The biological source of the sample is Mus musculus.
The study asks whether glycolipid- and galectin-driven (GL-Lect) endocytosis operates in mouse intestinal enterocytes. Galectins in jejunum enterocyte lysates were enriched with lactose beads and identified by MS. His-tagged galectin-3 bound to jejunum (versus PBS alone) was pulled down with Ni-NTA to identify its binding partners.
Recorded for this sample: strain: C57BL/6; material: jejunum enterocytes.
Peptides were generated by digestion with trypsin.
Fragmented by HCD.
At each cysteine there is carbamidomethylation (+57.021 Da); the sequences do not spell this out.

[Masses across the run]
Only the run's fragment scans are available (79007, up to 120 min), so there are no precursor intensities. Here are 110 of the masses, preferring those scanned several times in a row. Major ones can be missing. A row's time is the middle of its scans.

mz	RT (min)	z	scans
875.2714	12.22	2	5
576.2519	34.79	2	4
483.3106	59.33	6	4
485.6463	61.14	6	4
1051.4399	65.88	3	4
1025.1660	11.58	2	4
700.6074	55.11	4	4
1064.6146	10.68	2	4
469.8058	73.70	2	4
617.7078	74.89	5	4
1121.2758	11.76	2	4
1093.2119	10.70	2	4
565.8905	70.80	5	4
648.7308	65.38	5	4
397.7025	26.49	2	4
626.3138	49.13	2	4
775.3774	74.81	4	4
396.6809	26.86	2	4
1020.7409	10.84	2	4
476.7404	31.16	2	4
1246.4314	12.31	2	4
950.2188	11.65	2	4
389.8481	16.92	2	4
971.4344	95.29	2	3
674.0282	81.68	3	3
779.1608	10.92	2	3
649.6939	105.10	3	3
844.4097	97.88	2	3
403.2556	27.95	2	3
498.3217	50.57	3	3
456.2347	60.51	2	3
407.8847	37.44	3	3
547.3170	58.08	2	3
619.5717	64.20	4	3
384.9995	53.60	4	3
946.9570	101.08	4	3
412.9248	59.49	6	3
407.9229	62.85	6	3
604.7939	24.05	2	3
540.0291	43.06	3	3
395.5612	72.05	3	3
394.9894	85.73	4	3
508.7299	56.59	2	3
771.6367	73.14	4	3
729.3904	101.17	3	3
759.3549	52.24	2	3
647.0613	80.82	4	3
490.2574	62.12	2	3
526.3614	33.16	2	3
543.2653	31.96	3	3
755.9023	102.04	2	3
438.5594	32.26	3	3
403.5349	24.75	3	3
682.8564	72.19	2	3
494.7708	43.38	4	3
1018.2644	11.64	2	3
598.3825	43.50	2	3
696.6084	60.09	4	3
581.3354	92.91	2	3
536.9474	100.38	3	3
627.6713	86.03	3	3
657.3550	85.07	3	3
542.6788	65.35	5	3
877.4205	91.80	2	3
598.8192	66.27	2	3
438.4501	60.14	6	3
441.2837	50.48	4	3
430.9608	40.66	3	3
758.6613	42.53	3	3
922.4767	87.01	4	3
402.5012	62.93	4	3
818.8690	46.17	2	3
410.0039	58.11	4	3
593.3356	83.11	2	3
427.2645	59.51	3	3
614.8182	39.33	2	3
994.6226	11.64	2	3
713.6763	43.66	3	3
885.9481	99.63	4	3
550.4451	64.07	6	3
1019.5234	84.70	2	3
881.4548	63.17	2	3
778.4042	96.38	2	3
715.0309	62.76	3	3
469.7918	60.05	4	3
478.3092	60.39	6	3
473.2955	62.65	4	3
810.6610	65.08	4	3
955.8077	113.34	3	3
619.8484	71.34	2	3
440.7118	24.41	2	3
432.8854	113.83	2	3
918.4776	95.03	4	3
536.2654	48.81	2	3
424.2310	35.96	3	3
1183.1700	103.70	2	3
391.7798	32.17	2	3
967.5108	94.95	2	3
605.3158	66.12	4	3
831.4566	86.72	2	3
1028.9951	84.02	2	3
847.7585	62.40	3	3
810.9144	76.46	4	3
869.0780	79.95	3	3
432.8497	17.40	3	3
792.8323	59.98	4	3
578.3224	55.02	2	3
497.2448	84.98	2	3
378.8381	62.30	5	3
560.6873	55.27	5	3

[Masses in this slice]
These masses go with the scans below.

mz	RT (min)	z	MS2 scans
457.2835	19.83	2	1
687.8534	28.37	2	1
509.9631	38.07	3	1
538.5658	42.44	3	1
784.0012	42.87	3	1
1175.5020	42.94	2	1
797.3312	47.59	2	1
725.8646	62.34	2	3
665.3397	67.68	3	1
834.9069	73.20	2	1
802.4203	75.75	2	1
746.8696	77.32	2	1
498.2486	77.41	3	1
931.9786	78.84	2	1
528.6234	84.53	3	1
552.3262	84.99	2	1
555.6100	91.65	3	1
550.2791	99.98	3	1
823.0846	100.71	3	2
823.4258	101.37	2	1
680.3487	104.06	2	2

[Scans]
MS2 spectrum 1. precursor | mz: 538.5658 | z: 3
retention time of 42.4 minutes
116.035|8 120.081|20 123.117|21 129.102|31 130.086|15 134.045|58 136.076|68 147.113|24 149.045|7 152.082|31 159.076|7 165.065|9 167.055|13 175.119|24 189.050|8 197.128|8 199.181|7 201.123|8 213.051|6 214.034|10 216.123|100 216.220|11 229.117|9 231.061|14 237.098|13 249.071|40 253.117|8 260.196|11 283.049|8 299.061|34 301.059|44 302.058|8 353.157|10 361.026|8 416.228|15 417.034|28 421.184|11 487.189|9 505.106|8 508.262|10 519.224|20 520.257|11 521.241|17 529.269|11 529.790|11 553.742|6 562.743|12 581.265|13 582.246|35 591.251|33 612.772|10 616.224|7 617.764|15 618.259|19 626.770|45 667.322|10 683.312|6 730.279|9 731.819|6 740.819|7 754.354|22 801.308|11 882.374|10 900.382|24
Possible peptides:
#1 (ac)-HGSYENAVHSGALDD: 0.45
Peak labels: y1-H2O = 116.035; y1 = 134.045; imm(Y) = 136.076; a1 = 152.082; LD-CO internal = 201.123; LD internal = 229.117; y2-H2O = 231.061; b2 = 237.098; y2 = 249.071; HSGA internal = 353.157; b4 = 487.189; b9++ = 519.224; b10++ = 562.743; b11-H2O++ = 582.246; b11++ = 591.251; b12-H2O++ = 617.764; b12-NH3++ = 618.259; b12++ = 626.770; b13++ = 683.312; b6 = 730.279; b14-H2O++ = 731.819; b14++ = 740.819; b7 = 801.308; b8-H2O = 882.374; b8 = 900.382

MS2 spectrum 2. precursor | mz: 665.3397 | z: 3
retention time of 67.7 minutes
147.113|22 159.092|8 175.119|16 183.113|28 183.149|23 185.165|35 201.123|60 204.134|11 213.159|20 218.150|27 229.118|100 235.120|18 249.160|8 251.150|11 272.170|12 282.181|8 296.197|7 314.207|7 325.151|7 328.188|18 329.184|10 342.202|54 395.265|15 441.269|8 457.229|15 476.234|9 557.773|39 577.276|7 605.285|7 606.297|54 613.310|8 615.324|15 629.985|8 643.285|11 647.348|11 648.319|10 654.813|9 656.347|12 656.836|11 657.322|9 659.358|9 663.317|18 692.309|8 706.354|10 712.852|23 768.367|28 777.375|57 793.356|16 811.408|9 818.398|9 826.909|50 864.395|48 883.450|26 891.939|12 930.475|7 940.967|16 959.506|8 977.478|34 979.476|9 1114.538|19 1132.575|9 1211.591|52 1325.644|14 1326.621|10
Possible peptides:
#1 LDLVEVNPHLATSEEEAK: 0.99
Peak labels: y1 = 147.113; LV-CO internal = 185.165; a2 = 201.123; LV internal = 213.159; y2 = 218.150; b2 = 229.118; PH internal = 235.120; HL internal = 251.150; a3 = 314.207; DLV internal = 328.188; y3-H2O = 329.184; b3 = 342.202; b4 = 441.269; DLVE internal = 457.229; y4 = 476.234; y10++ = 557.773; y11++ = 606.297; y12-NH3++ = 654.813; y12++ = 663.317; y6 = 692.309; y13++ = 712.852; y14-H2O++ = 768.367; y14++ = 777.375; y7 = 793.356; y15-NH3++ = 818.398; y15++ = 826.909; y8 = 864.395; y16++ = 883.450; y17++ = 940.967; y9 = 977.478; y10 = 1114.538; y11 = 1211.591; y12 = 1325.644

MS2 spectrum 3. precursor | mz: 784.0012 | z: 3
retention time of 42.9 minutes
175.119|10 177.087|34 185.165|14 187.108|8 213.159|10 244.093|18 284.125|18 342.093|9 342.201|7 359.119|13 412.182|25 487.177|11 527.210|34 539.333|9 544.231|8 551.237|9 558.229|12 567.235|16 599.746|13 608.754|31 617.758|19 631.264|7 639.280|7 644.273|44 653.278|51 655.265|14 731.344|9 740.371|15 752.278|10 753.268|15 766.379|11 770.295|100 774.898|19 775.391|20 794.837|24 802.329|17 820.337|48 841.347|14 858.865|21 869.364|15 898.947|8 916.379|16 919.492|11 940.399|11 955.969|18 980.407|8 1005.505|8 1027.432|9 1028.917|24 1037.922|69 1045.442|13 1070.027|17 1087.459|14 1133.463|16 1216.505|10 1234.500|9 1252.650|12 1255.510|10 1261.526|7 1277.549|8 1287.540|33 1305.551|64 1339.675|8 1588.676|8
Possible peptides:
#1 EFHHGPDPTDTAPGEQDQDVAS: 0.99
Peak labels: y2 = 177.087; QD internal = 244.093; PGE internal = 284.125; DQD internal = 359.119; PGEQ internal = 412.182; QDQD internal = 487.177; PGEQD internal = 527.210; b4 = 551.237; b10-H2O++ = 558.229; b10++ = 567.235; b11-H2O++ = 608.754; b11++ = 617.758; b12-H2O++ = 644.273; b12++ = 653.278; PGEQDQ internal = 655.265; b15++ = 794.837; b7-H2O = 802.329; b7 = 820.337; b16++ = 858.865; b17++ = 916.379; b18++ = 980.407; y10-H2O = 1027.432; b19-H2O++ = 1028.917; b19++ = 1037.922; y10 = 1045.442; b20++ = 1087.459; b10 = 1133.463; b11-H2O = 1216.505; b11 = 1234.500; a12 = 1277.549; b12-H2O = 1287.540; b12 = 1305.551; b15 = 1588.676

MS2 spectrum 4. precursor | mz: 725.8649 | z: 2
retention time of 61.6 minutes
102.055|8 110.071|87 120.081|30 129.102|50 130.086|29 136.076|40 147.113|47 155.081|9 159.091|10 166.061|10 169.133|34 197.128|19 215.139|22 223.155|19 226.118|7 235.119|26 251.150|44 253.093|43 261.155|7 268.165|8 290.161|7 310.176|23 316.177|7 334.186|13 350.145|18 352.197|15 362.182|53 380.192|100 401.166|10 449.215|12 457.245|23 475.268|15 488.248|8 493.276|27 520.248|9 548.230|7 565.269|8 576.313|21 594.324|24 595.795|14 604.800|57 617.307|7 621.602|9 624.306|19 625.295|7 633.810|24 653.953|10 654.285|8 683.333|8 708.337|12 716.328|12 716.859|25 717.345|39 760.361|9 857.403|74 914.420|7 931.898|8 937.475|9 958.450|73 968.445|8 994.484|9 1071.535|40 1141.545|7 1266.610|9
Possible peptides:
#1 EIHLTPSTDFYK: 0.99
Peak labels: a1 = 102.055; imm(H) = 110.071; imm(F) = 120.081; y1-H2O = 129.102; y1-NH3 = 130.086; imm(Y) = 136.076; y1 = 147.113; a2 = 215.139; IH-CO internal = 223.155; IH internal = 251.150; y2 = 310.176; a3 = 352.197; b3-H2O = 362.182; b3 = 380.192; PSTD internal = 401.166; y3 = 457.245; b4-H2O = 475.268; b4 = 493.276; b5-H2O = 576.313; b5 = 594.324; y10-H2O++ = 595.795; y10++ = 604.800; p-H2O++ = 716.859; p-NH3++ = 717.345; y7 = 857.403; y8 = 958.450; b9 = 994.484; y9 = 1071.535; b10 = 1141.545

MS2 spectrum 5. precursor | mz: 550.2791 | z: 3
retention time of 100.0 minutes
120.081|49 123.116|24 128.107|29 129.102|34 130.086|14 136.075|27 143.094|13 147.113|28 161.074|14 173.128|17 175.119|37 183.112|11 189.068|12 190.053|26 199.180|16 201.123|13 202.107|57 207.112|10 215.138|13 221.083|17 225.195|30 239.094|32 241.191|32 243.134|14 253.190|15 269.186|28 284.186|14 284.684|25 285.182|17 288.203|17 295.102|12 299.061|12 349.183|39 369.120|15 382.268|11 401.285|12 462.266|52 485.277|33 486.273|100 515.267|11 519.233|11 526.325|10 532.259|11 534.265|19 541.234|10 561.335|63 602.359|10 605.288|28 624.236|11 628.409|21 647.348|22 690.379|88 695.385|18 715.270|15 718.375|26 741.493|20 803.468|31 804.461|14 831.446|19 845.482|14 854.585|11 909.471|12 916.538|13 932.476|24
Possible peptides:
#1 GMGTDEAAIIEVLSSR: 0.99
Peak labels: a2 = 161.074; y1 = 175.119; b2 = 189.068; y3 = 349.183; y4 = 462.266; y5 = 561.335; y6 = 690.379; b8-H2O = 715.270; y7 = 803.468; y8 = 916.538
Probable co-eluting peptide: HDADGQATLLNLLLR [z=3] - y2 = 288.203; y3 = 401.285; b6 = 624.236; y5 = 628.409; y6 = 741.493; y7 = 854.585

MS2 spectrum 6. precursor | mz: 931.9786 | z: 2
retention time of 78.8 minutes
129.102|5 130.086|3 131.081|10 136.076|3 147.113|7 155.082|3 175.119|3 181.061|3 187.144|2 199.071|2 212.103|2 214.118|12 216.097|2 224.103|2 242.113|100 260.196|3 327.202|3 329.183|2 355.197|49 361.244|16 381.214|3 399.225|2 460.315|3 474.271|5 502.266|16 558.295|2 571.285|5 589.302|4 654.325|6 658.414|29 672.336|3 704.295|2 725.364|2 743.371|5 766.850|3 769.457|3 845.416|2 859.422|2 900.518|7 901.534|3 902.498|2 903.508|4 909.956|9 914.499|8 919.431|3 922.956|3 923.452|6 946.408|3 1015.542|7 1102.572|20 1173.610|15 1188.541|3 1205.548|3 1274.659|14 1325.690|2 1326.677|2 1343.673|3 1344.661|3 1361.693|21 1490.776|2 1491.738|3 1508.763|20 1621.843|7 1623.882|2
Possible peptides:
#1 (+26)-SQIFSTASDNQPTVTIK: 0.85
Peak labels: y1-H2O = 129.102; y1-NH3 = 130.086; y1 = 147.113; a2 = 214.118; b2-H2O = 224.103; b2 = 242.113; y2 = 260.196; a3 = 327.202; b3 = 355.197; y3 = 361.244; PTVT internal = 399.225; y4 = 460.315; a4 = 474.271; b4 = 502.266; b5-H2O = 571.285; b5 = 589.302; y6 = 658.414; b6-H2O = 672.336; b7-H2O = 743.371; y8 = 900.518; b9-NH3 = 946.408; y9 = 1015.542; y10 = 1102.572; y11 = 1173.610; b11 = 1205.548; y12 = 1274.659; y13-H2O = 1343.673; y13-NH3 = 1344.661; y13 = 1361.693; y14-NH3 = 1491.738; y14 = 1508.763; y15 = 1621.843

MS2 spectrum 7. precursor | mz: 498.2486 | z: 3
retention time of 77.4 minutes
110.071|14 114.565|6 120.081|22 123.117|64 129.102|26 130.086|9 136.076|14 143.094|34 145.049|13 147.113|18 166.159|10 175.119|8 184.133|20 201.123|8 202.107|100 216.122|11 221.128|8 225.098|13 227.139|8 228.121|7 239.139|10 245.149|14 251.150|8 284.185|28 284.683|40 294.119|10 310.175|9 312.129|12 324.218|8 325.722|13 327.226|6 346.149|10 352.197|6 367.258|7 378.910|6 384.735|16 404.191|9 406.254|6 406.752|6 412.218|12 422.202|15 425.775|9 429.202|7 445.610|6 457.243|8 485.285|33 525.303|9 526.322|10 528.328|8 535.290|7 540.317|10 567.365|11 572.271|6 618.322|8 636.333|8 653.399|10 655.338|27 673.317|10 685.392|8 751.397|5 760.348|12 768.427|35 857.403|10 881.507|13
Against scan 4, this peptide measures about 42.01 Da heavier. Recurring here: that scan's y1, y2, y3 and y7. Shifted by that mass: scan 4's b3 to 422.202, b4 to 535.290, b5 to 636.333.
Possible peptides:
#1 (ac)-EIHLTPSTDFYK: 0.75
Peak labels: imm(H) = 110.071; imm(F) = 120.081; y1-H2O = 129.102; y1-NH3 = 130.086; imm(Y) = 136.076; y1 = 147.113; y2 = 310.175; HLT internal = 352.197; b3-H2O = 404.191; b3 = 422.202; y7++ = 429.202; y3 = 457.243; b4 = 535.290; y4 = 572.271; b5-H2O = 618.322; b5 = 636.333; y5 = 673.317; y6 = 760.348; y7 = 857.403

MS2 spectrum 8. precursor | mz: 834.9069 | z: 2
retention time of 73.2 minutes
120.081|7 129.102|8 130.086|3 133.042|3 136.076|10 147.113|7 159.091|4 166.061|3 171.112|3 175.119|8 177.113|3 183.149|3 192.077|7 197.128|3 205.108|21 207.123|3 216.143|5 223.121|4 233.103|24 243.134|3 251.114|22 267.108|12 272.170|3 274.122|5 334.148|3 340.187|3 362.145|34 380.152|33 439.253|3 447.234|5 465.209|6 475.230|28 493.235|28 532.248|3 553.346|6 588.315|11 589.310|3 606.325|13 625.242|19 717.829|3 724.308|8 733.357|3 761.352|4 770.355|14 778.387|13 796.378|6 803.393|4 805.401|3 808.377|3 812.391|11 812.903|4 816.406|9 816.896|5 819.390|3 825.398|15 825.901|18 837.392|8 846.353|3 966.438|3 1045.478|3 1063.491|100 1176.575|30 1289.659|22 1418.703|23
Possible peptides:
#1 (ac)-AHEILPELVCCSAK: 0.85
Peak labels: y1-H2O = 129.102; y1-NH3 = 130.086; imm(C(cam)) = 133.042; y1 = 147.113; a2 = 223.121; b2-H2O = 233.103; EI internal = 243.134; b2 = 251.114; HE internal = 267.108; LPE internal = 340.187; b3-H2O = 362.145; b3 = 380.152; PELV internal = 439.253; y4 = 465.209; b4-H2O = 475.230; b4 = 493.235; y9++ = 532.248; b5-H2O = 588.315; b5 = 606.325; y5 = 625.242; y6 = 724.308; y13++ = 778.387; y7-H2O = 819.390; p-H2O++ = 825.901; y7 = 837.392; y8 = 966.438; y9-H2O = 1045.478; y9 = 1063.491; y10 = 1176.575; y11 = 1289.659; y12 = 1418.703

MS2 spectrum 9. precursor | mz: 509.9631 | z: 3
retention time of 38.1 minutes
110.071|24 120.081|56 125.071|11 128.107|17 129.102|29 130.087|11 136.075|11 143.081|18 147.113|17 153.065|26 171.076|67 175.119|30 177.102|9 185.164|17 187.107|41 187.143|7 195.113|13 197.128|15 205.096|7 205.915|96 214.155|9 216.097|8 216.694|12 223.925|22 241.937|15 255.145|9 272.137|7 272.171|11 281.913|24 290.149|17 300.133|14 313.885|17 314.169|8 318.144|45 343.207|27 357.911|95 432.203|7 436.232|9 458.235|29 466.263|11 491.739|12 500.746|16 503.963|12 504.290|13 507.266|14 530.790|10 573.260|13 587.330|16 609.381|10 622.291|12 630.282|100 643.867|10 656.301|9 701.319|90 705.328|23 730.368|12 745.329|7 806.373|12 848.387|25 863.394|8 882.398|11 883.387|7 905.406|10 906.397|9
Possible peptides:
#1 QLILEGQHHVVVR: 0.90
Peak labels: imm(H) = 110.071; y1 = 175.119; a2 = 214.155; y8++ = 466.263; p-H2O+++ = 503.963; p-NH3+++ = 504.290; y9++ = 530.790; y10++ = 587.330; y5 = 609.381; y11++ = 643.867

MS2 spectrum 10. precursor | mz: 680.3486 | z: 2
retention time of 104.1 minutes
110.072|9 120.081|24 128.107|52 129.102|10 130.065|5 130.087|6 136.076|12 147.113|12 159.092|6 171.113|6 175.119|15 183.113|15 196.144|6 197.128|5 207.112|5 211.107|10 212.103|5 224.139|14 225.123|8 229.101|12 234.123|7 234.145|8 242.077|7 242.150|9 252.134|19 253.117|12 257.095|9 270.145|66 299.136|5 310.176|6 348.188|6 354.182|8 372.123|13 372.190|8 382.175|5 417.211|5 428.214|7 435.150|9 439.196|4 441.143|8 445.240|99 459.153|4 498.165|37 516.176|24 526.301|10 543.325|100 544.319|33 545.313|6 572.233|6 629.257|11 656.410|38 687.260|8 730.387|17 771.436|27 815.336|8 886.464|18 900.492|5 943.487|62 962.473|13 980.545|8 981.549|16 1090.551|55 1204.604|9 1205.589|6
Possible peptides:
#1 (ac)-LNFGDDIPSALR: 0.55
Peak labels: imm(F) = 120.081; a1 = 128.107; y1 = 175.119; a2 = 242.150; b2-H2O = 252.134; b2-NH3 = 253.117; b2 = 270.145; b3 = 417.211; FGDD internal = 435.150; y5-NH3 = 526.301; y5 = 543.325; b5-NH3 = 572.233; y6 = 656.410; b6-NH3 = 687.260; y7 = 771.436; y8 = 886.464; y9 = 943.487; y10 = 1090.551; y11 = 1204.604

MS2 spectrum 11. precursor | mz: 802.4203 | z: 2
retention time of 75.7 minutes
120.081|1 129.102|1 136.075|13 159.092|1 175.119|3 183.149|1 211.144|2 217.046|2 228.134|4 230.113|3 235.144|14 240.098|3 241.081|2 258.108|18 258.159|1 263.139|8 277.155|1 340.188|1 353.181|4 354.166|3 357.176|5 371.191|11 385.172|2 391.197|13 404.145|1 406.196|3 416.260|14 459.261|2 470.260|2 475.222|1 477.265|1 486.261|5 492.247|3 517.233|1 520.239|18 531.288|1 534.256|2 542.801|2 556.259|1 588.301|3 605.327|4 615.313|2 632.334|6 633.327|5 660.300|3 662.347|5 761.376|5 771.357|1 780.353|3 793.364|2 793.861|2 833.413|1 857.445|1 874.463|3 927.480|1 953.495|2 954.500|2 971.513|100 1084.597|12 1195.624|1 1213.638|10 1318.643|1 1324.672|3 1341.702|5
Possible peptides:
#1 YVQELPLETDGALR: 0.99
Peak labels: imm(Y) = 136.075; y1 = 175.119; LP-CO internal = 183.149; LP internal = 211.144; VQ internal = 228.134; QE-CO internal = 230.113; a2 = 235.144; QE-H2O internal = 240.098; QE internal = 258.108; b2 = 263.139; ELP internal = 340.188; QEL-H2O internal = 353.181; VQE internal = 357.176; QEL internal = 371.191; b3 = 391.197; y4 = 416.260; VQEL internal = 470.260; y9++ = 486.261; a4 = 492.247; b4 = 520.239; y5 = 531.288; y10++ = 542.801; PLETD internal = 556.259; a5 = 605.327; b5-H2O = 615.313; y6 = 632.334; b5 = 633.327; y12-H2O++ = 662.347; y7 = 761.376; y8 = 874.463; y9-H2O = 953.495; b8-H2O = 954.500; y9 = 971.513; y10 = 1084.597; y11-H2O = 1195.624; y11 = 1213.638; y12-NH3 = 1324.672; y12 = 1341.702

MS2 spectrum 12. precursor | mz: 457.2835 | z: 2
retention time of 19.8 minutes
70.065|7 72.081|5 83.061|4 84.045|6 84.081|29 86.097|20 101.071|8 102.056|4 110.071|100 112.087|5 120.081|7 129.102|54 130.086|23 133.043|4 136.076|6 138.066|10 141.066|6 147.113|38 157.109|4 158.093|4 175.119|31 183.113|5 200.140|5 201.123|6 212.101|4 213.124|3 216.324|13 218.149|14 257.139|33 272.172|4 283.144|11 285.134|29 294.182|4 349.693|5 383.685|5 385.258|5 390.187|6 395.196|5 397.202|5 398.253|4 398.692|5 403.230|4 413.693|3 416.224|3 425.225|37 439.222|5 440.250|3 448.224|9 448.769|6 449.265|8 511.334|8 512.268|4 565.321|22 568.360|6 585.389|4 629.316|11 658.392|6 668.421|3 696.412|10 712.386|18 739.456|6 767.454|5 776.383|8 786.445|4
Possible peptides:
#1 RQILGQAK: 0.98
Peak labels: imm(Q-NH3) = 84.045; imm(K-NH3) = 84.081; imm(L/I) = 86.097; imm(Q) = 101.071; imm(R-NH3) = 112.087; y1-H2O = 129.102; y1-NH3 = 130.086; y1 = 147.113; y2-H2O = 200.140; y2-NH3 = 201.123; y2 = 218.149; b3 = 398.253; y4 = 403.230; p-NH3++ = 448.769; b4 = 511.334; b5 = 568.360; a6 = 668.421; b6 = 696.412; a7 = 739.456; b7 = 767.454

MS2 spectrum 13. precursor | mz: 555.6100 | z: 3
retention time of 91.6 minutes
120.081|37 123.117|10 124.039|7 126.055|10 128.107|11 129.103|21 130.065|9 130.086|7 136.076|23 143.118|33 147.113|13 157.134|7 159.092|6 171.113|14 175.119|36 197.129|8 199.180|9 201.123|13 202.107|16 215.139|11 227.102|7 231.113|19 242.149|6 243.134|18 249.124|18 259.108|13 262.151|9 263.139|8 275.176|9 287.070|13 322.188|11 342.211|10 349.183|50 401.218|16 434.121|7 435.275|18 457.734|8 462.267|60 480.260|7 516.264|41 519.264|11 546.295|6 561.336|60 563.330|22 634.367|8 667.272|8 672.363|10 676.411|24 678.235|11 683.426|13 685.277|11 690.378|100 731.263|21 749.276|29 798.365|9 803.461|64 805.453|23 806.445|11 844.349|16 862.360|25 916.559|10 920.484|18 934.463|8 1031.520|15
Compared with scan 5, this peptide measures about 15.99 Da heavier. Recurring here: that scan's y1, y3, y4, y5, y6 and y7.
Possible peptides:
#1 GM(ox)GTDEAAIIEVLSSR: 0.99
Peak labels: y1 = 175.119; LS internal = 201.123; IE-CO internal = 215.139; IE internal = 243.134; y2 = 262.151; y3 = 349.183; y4 = 462.267; y5 = 561.336; y6-H2O = 672.363; b7 = 678.235; b8-CH4SO = 685.277; y6 = 690.378; b8-H2O = 731.263; b8 = 749.276; b9-CH4SO = 798.365; y7 = 803.461; b9-H2O = 844.349; b9 = 862.360

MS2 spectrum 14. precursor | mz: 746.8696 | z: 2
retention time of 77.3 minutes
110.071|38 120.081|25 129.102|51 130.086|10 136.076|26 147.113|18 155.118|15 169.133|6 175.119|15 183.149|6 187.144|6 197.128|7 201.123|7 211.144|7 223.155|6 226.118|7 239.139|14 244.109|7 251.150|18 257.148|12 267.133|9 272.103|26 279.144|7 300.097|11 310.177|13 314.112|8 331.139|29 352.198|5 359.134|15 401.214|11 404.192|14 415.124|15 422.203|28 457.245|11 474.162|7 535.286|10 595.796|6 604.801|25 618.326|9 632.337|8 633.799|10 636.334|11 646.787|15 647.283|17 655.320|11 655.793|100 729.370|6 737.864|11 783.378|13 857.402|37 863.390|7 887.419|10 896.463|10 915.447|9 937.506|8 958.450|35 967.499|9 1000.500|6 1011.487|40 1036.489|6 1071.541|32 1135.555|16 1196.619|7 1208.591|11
Compared with scan 4, the neutral mass is about 42.01 Da heavier. Shared peaks include scan 4's y1, y2, y3, y7, y8, y9 and y10++. Moved by the same mass: scan 4's b3 to 422.203, b4 to 535.286, b5 to 636.334, b9 to 1036.489.
Possible peptides:
#1 (ac)-EIHLTPSTDFYK: 0.60
Peak labels: imm(H) = 110.071; imm(F) = 120.081; y1-H2O = 129.102; y1-NH3 = 130.086; imm(Y) = 136.076; y1 = 147.113; IH-CO internal = 223.155; IH internal = 251.150; a2 = 257.148; b2-H2O = 267.133; y2 = 310.177; HLT internal = 352.198; b3-H2O = 404.192; b3 = 422.203; y3 = 457.245; b4 = 535.286; y10-H2O++ = 595.796; y10++ = 604.801; b5-H2O = 618.326; b5 = 636.334; p-H2O++ = 737.864; y7 = 857.402; y8 = 958.450; b9 = 1036.489; y9 = 1071.541; y10 = 1208.591

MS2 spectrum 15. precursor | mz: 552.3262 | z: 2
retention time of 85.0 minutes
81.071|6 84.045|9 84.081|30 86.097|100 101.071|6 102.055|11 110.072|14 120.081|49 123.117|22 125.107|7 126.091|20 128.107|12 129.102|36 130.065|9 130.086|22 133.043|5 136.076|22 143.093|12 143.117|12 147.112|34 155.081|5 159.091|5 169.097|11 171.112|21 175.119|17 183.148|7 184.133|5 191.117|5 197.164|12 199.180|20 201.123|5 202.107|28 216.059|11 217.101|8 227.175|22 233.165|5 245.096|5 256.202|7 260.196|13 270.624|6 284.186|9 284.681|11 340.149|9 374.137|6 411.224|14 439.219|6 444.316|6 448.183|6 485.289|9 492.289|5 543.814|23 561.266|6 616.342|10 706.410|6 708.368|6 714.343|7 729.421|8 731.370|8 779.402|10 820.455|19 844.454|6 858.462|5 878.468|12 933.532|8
Possible peptides:
#1 (ac)-KINFDALLK: 0.90
Peak labels: imm(K-NH3) = 84.081; imm(L/I) = 86.097; imm(F) = 120.081; y1-H2O = 129.102; y1-NH3 = 130.086; a1 = 143.117; y1 = 147.112; b1 = 171.112; a2 = 256.202; y2 = 260.196; y4 = 444.316; NFDA internal = 448.183; p-NH3++ = 543.814; y6 = 706.410; b6-NH3 = 714.343; b6 = 731.370; y7 = 820.455; b7 = 844.454; y8 = 933.532

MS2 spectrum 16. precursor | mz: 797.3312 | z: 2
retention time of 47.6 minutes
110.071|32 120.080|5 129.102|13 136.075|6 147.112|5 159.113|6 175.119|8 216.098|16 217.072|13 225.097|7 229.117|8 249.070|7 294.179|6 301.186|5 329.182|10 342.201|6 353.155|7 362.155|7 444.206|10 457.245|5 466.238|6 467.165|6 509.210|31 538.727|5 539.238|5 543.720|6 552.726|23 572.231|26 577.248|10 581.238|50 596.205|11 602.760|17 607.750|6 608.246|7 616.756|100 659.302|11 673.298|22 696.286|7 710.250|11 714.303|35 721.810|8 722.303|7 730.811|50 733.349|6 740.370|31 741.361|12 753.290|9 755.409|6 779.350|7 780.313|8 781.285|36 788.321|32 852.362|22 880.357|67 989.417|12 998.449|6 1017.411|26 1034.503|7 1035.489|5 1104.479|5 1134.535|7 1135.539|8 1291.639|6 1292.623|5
Possible peptides: unknown

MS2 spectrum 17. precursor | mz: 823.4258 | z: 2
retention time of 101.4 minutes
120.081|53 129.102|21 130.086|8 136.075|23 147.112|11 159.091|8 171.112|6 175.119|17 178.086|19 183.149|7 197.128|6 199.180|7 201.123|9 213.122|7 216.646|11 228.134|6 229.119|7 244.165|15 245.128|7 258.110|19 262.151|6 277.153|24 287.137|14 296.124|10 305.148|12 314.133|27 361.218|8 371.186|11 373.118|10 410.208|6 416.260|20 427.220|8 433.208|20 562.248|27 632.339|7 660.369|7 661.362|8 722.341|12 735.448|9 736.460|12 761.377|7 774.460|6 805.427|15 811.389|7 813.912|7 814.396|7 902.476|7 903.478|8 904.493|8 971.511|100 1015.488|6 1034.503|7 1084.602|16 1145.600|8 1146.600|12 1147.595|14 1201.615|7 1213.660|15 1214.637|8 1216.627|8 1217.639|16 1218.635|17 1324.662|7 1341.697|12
Relative to scan 11, the neutral mass is about 42.01 Da heavier. Shared peaks include scan 11's y1, y4, y6, y7, y9, y10 and y12. Shifted by that mass: that scan's b2 to 305.148, b3 to 433.208, b4 to 562.248.
Possible peptides:
#1 (ac)-YVQELPLETDGALR: 0.85
Peak labels: imm(Y) = 136.075; y1 = 175.119; a1 = 178.086; a2 = 277.153; b2-H2O = 287.137; b2 = 305.148; y4 = 416.260; b3 = 433.208; b4 = 562.248; y6 = 632.339; y7 = 761.377; y9 = 971.511; y10 = 1084.602; y12-NH3 = 1324.662; y12 = 1341.697

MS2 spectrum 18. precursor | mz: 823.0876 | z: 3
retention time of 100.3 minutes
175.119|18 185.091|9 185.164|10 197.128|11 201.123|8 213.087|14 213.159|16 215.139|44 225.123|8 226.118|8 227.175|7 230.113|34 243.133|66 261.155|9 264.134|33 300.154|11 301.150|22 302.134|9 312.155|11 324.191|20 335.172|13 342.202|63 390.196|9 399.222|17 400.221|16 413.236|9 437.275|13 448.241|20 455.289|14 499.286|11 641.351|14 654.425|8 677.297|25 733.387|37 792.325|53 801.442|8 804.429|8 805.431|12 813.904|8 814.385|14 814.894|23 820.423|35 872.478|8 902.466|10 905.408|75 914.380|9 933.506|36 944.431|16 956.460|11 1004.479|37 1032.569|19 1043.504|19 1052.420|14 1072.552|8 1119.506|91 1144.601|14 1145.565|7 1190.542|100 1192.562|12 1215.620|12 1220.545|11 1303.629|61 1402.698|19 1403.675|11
Possible peptides:
#1 TQAVVDQSDVYTQVLSPFVENK: 0.90
Peak labels: b2-NH3 = 213.087; b2 = 230.113; y2 = 261.155; b3 = 301.150; y3 = 390.196; b4 = 400.221; b5 = 499.286; y6 = 733.387; y7 = 820.423; y8 = 933.506; b9 = 944.431; y9 = 1032.569; b10 = 1043.504

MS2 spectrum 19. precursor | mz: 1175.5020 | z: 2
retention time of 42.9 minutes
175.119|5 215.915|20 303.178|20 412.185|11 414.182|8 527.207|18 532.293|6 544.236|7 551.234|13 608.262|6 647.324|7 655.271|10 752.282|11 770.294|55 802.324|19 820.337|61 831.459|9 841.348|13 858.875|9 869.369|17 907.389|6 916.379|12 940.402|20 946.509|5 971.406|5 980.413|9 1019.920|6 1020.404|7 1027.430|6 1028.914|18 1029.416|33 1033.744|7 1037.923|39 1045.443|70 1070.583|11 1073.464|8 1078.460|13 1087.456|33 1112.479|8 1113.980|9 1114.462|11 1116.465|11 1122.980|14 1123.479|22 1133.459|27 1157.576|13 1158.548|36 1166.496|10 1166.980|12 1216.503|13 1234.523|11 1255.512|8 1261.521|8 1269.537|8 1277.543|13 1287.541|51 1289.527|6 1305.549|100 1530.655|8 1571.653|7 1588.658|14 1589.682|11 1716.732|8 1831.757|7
The same neutral mass as scan 3, in a different charge state and at about the same time. Recurring here: that scan's b12, b15, b16++, b17++, b18++, b19++, b20++ and y10.
Possible peptides:
#1 EFHHGPDPTDTAPGEQDQDVAS: 0.99
Peak labels: PGEQ internal = 412.185; b3 = 414.182; PGEQD internal = 527.207; b4 = 551.234; b5 = 608.262; PGEQDQ internal = 655.271; b7-H2O = 802.324; b7 = 820.337; b16++ = 858.875; b17-H2O++ = 907.389; b17++ = 916.379; b18-H2O++ = 971.406; b18++ = 980.413; y10-H2O = 1027.430; b19-H2O++ = 1028.914; b19-NH3++ = 1029.416; b19++ = 1037.923; y10 = 1045.443; b20-H2O++ = 1078.460; b20++ = 1087.456; b21-H2O++ = 1113.980; b21-NH3++ = 1114.462; y11 = 1116.465; b21++ = 1122.980; b21++ iso1 = 1123.479; b10 = 1133.459; p-H2O++ = 1166.496; p-NH3++ = 1166.980; b11-H2O = 1216.503; b11 = 1234.523; b12-H2O = 1287.541; b12 = 1305.549; y15 = 1530.655; b15 = 1588.658; b16 = 1716.732; b17 = 1831.757

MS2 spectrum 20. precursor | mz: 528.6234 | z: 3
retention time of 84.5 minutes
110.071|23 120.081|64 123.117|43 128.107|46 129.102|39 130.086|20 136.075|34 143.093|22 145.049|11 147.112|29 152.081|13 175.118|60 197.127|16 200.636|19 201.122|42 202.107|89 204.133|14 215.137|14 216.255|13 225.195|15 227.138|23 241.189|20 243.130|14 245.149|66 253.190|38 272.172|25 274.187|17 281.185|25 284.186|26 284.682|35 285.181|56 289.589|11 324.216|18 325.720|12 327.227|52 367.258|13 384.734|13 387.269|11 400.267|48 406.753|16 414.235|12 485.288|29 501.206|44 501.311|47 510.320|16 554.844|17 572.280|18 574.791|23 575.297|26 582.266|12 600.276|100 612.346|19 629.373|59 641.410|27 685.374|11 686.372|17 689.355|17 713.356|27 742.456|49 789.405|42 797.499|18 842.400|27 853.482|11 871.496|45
Possible peptides:
#1 (ac)-HTGYVIELQNIVR: 0.75
Peak labels: imm(H) = 110.071; imm(Y) = 136.075; a1 = 152.081; y1 = 175.118; y2 = 274.187; y3 = 387.269; b4 = 501.206; y4 = 501.311; a5 = 572.280; b5-H2O = 582.266; b5 = 600.276; y5-NH3 = 612.346; y5 = 629.373; b6 = 713.356; y6 = 742.456; b7 = 842.400; y7-H2O = 853.482; y7 = 871.496

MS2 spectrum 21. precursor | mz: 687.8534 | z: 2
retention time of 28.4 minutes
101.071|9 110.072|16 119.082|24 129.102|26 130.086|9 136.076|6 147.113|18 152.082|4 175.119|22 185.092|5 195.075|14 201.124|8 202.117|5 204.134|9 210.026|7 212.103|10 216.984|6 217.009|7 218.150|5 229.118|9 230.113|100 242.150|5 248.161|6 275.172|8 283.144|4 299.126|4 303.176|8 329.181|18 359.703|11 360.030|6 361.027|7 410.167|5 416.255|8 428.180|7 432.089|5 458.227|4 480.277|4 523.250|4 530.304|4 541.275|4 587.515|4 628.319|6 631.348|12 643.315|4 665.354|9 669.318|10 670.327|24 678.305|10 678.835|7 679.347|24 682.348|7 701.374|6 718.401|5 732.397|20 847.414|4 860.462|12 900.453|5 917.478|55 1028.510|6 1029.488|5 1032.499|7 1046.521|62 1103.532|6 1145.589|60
Possible peptides:
#1 TQVEGQTTNLQR: 0.99
Peak labels: imm(Q) = 101.071; y1 = 175.119; VE-CO internal = 201.124; a2 = 202.117; b2-H2O = 212.103; VE internal = 229.118; b2 = 230.113; LQ internal = 242.150; y2 = 303.176; b3 = 329.181; b4 = 458.227; y4 = 530.304; y11-H2O++ = 628.319; y5 = 631.348; y6 = 732.397; y7 = 860.462; y8-NH3 = 900.453; y8 = 917.478; y9-H2O = 1028.510; y9-NH3 = 1029.488; y9 = 1046.521; y10 = 1145.589

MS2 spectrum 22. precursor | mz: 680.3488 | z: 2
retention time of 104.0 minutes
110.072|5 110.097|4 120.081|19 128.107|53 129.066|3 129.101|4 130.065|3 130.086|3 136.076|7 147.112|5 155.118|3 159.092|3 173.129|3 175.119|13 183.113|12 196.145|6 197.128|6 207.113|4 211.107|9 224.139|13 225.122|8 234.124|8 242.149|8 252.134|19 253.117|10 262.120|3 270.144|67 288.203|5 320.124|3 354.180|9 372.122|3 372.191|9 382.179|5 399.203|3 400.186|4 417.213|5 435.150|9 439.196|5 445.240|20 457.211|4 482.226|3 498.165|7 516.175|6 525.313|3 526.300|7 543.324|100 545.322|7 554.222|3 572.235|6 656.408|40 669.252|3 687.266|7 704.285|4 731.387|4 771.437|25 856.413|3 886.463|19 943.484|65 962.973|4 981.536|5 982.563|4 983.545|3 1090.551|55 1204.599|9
Possible peptides:
#1 (ac)-LNFGDDIPSALR: 0.35
Peak labels: imm(F) = 120.081; a1 = 128.107; y1 = 175.119; NF-CO internal = 234.124; a2 = 242.149; b2-H2O = 252.134; b2-NH3 = 253.117; NF internal = 262.120; b2 = 270.144; y2 = 288.203; FGD internal = 320.124; b3-H2O = 399.203; b3-NH3 = 400.186; b3 = 417.213; FGDD internal = 435.150; b4-NH3 = 457.211; y5-H2O = 525.313; y5-NH3 = 526.300; y5 = 543.324; b5-NH3 = 572.235; y6 = 656.408; b6-NH3 = 687.266; b6 = 704.285; y7 = 771.437; y8 = 886.463; y9 = 943.484; y10 = 1090.551; y11 = 1204.599

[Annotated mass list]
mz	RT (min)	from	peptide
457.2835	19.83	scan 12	RQILGQAK
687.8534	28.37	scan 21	TQVEGQTTNLQR
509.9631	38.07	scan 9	QLILEGQHHVVVR
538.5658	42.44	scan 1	(ac)-HGSYENAVHSGALDD (only a guess)
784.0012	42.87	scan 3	EFHHGPDPTDTAPGEQDQDVAS
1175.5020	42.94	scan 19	EFHHGPDPTDTAPGEQDQDVAS
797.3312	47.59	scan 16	unknown
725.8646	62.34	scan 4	EIHLTPSTDFYK
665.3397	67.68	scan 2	LDLVEVNPHLATSEEEAK
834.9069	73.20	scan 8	(ac)-AHEILPELVCCSAK
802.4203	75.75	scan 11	YVQELPLETDGALR
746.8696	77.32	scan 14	(ac)-EIHLTPSTDFYK (uncertain)
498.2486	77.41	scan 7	(ac)-EIHLTPSTDFYK (uncertain)
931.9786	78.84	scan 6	(+26)-SQIFSTASDNQPTVTIK
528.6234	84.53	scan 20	(ac)-HTGYVIELQNIVR (uncertain)
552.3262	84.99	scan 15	(ac)-KINFDALLK
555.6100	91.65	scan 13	GM(ox)GTDEAAIIEVLSSR
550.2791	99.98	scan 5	GMGTDEAAIIEVLSSR
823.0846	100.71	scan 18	TQAVVDQSDVYTQVLSPFVENK
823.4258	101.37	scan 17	(ac)-YVQELPLETDGALR
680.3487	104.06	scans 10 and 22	(ac)-LNFGDDIPSALR (uncertain)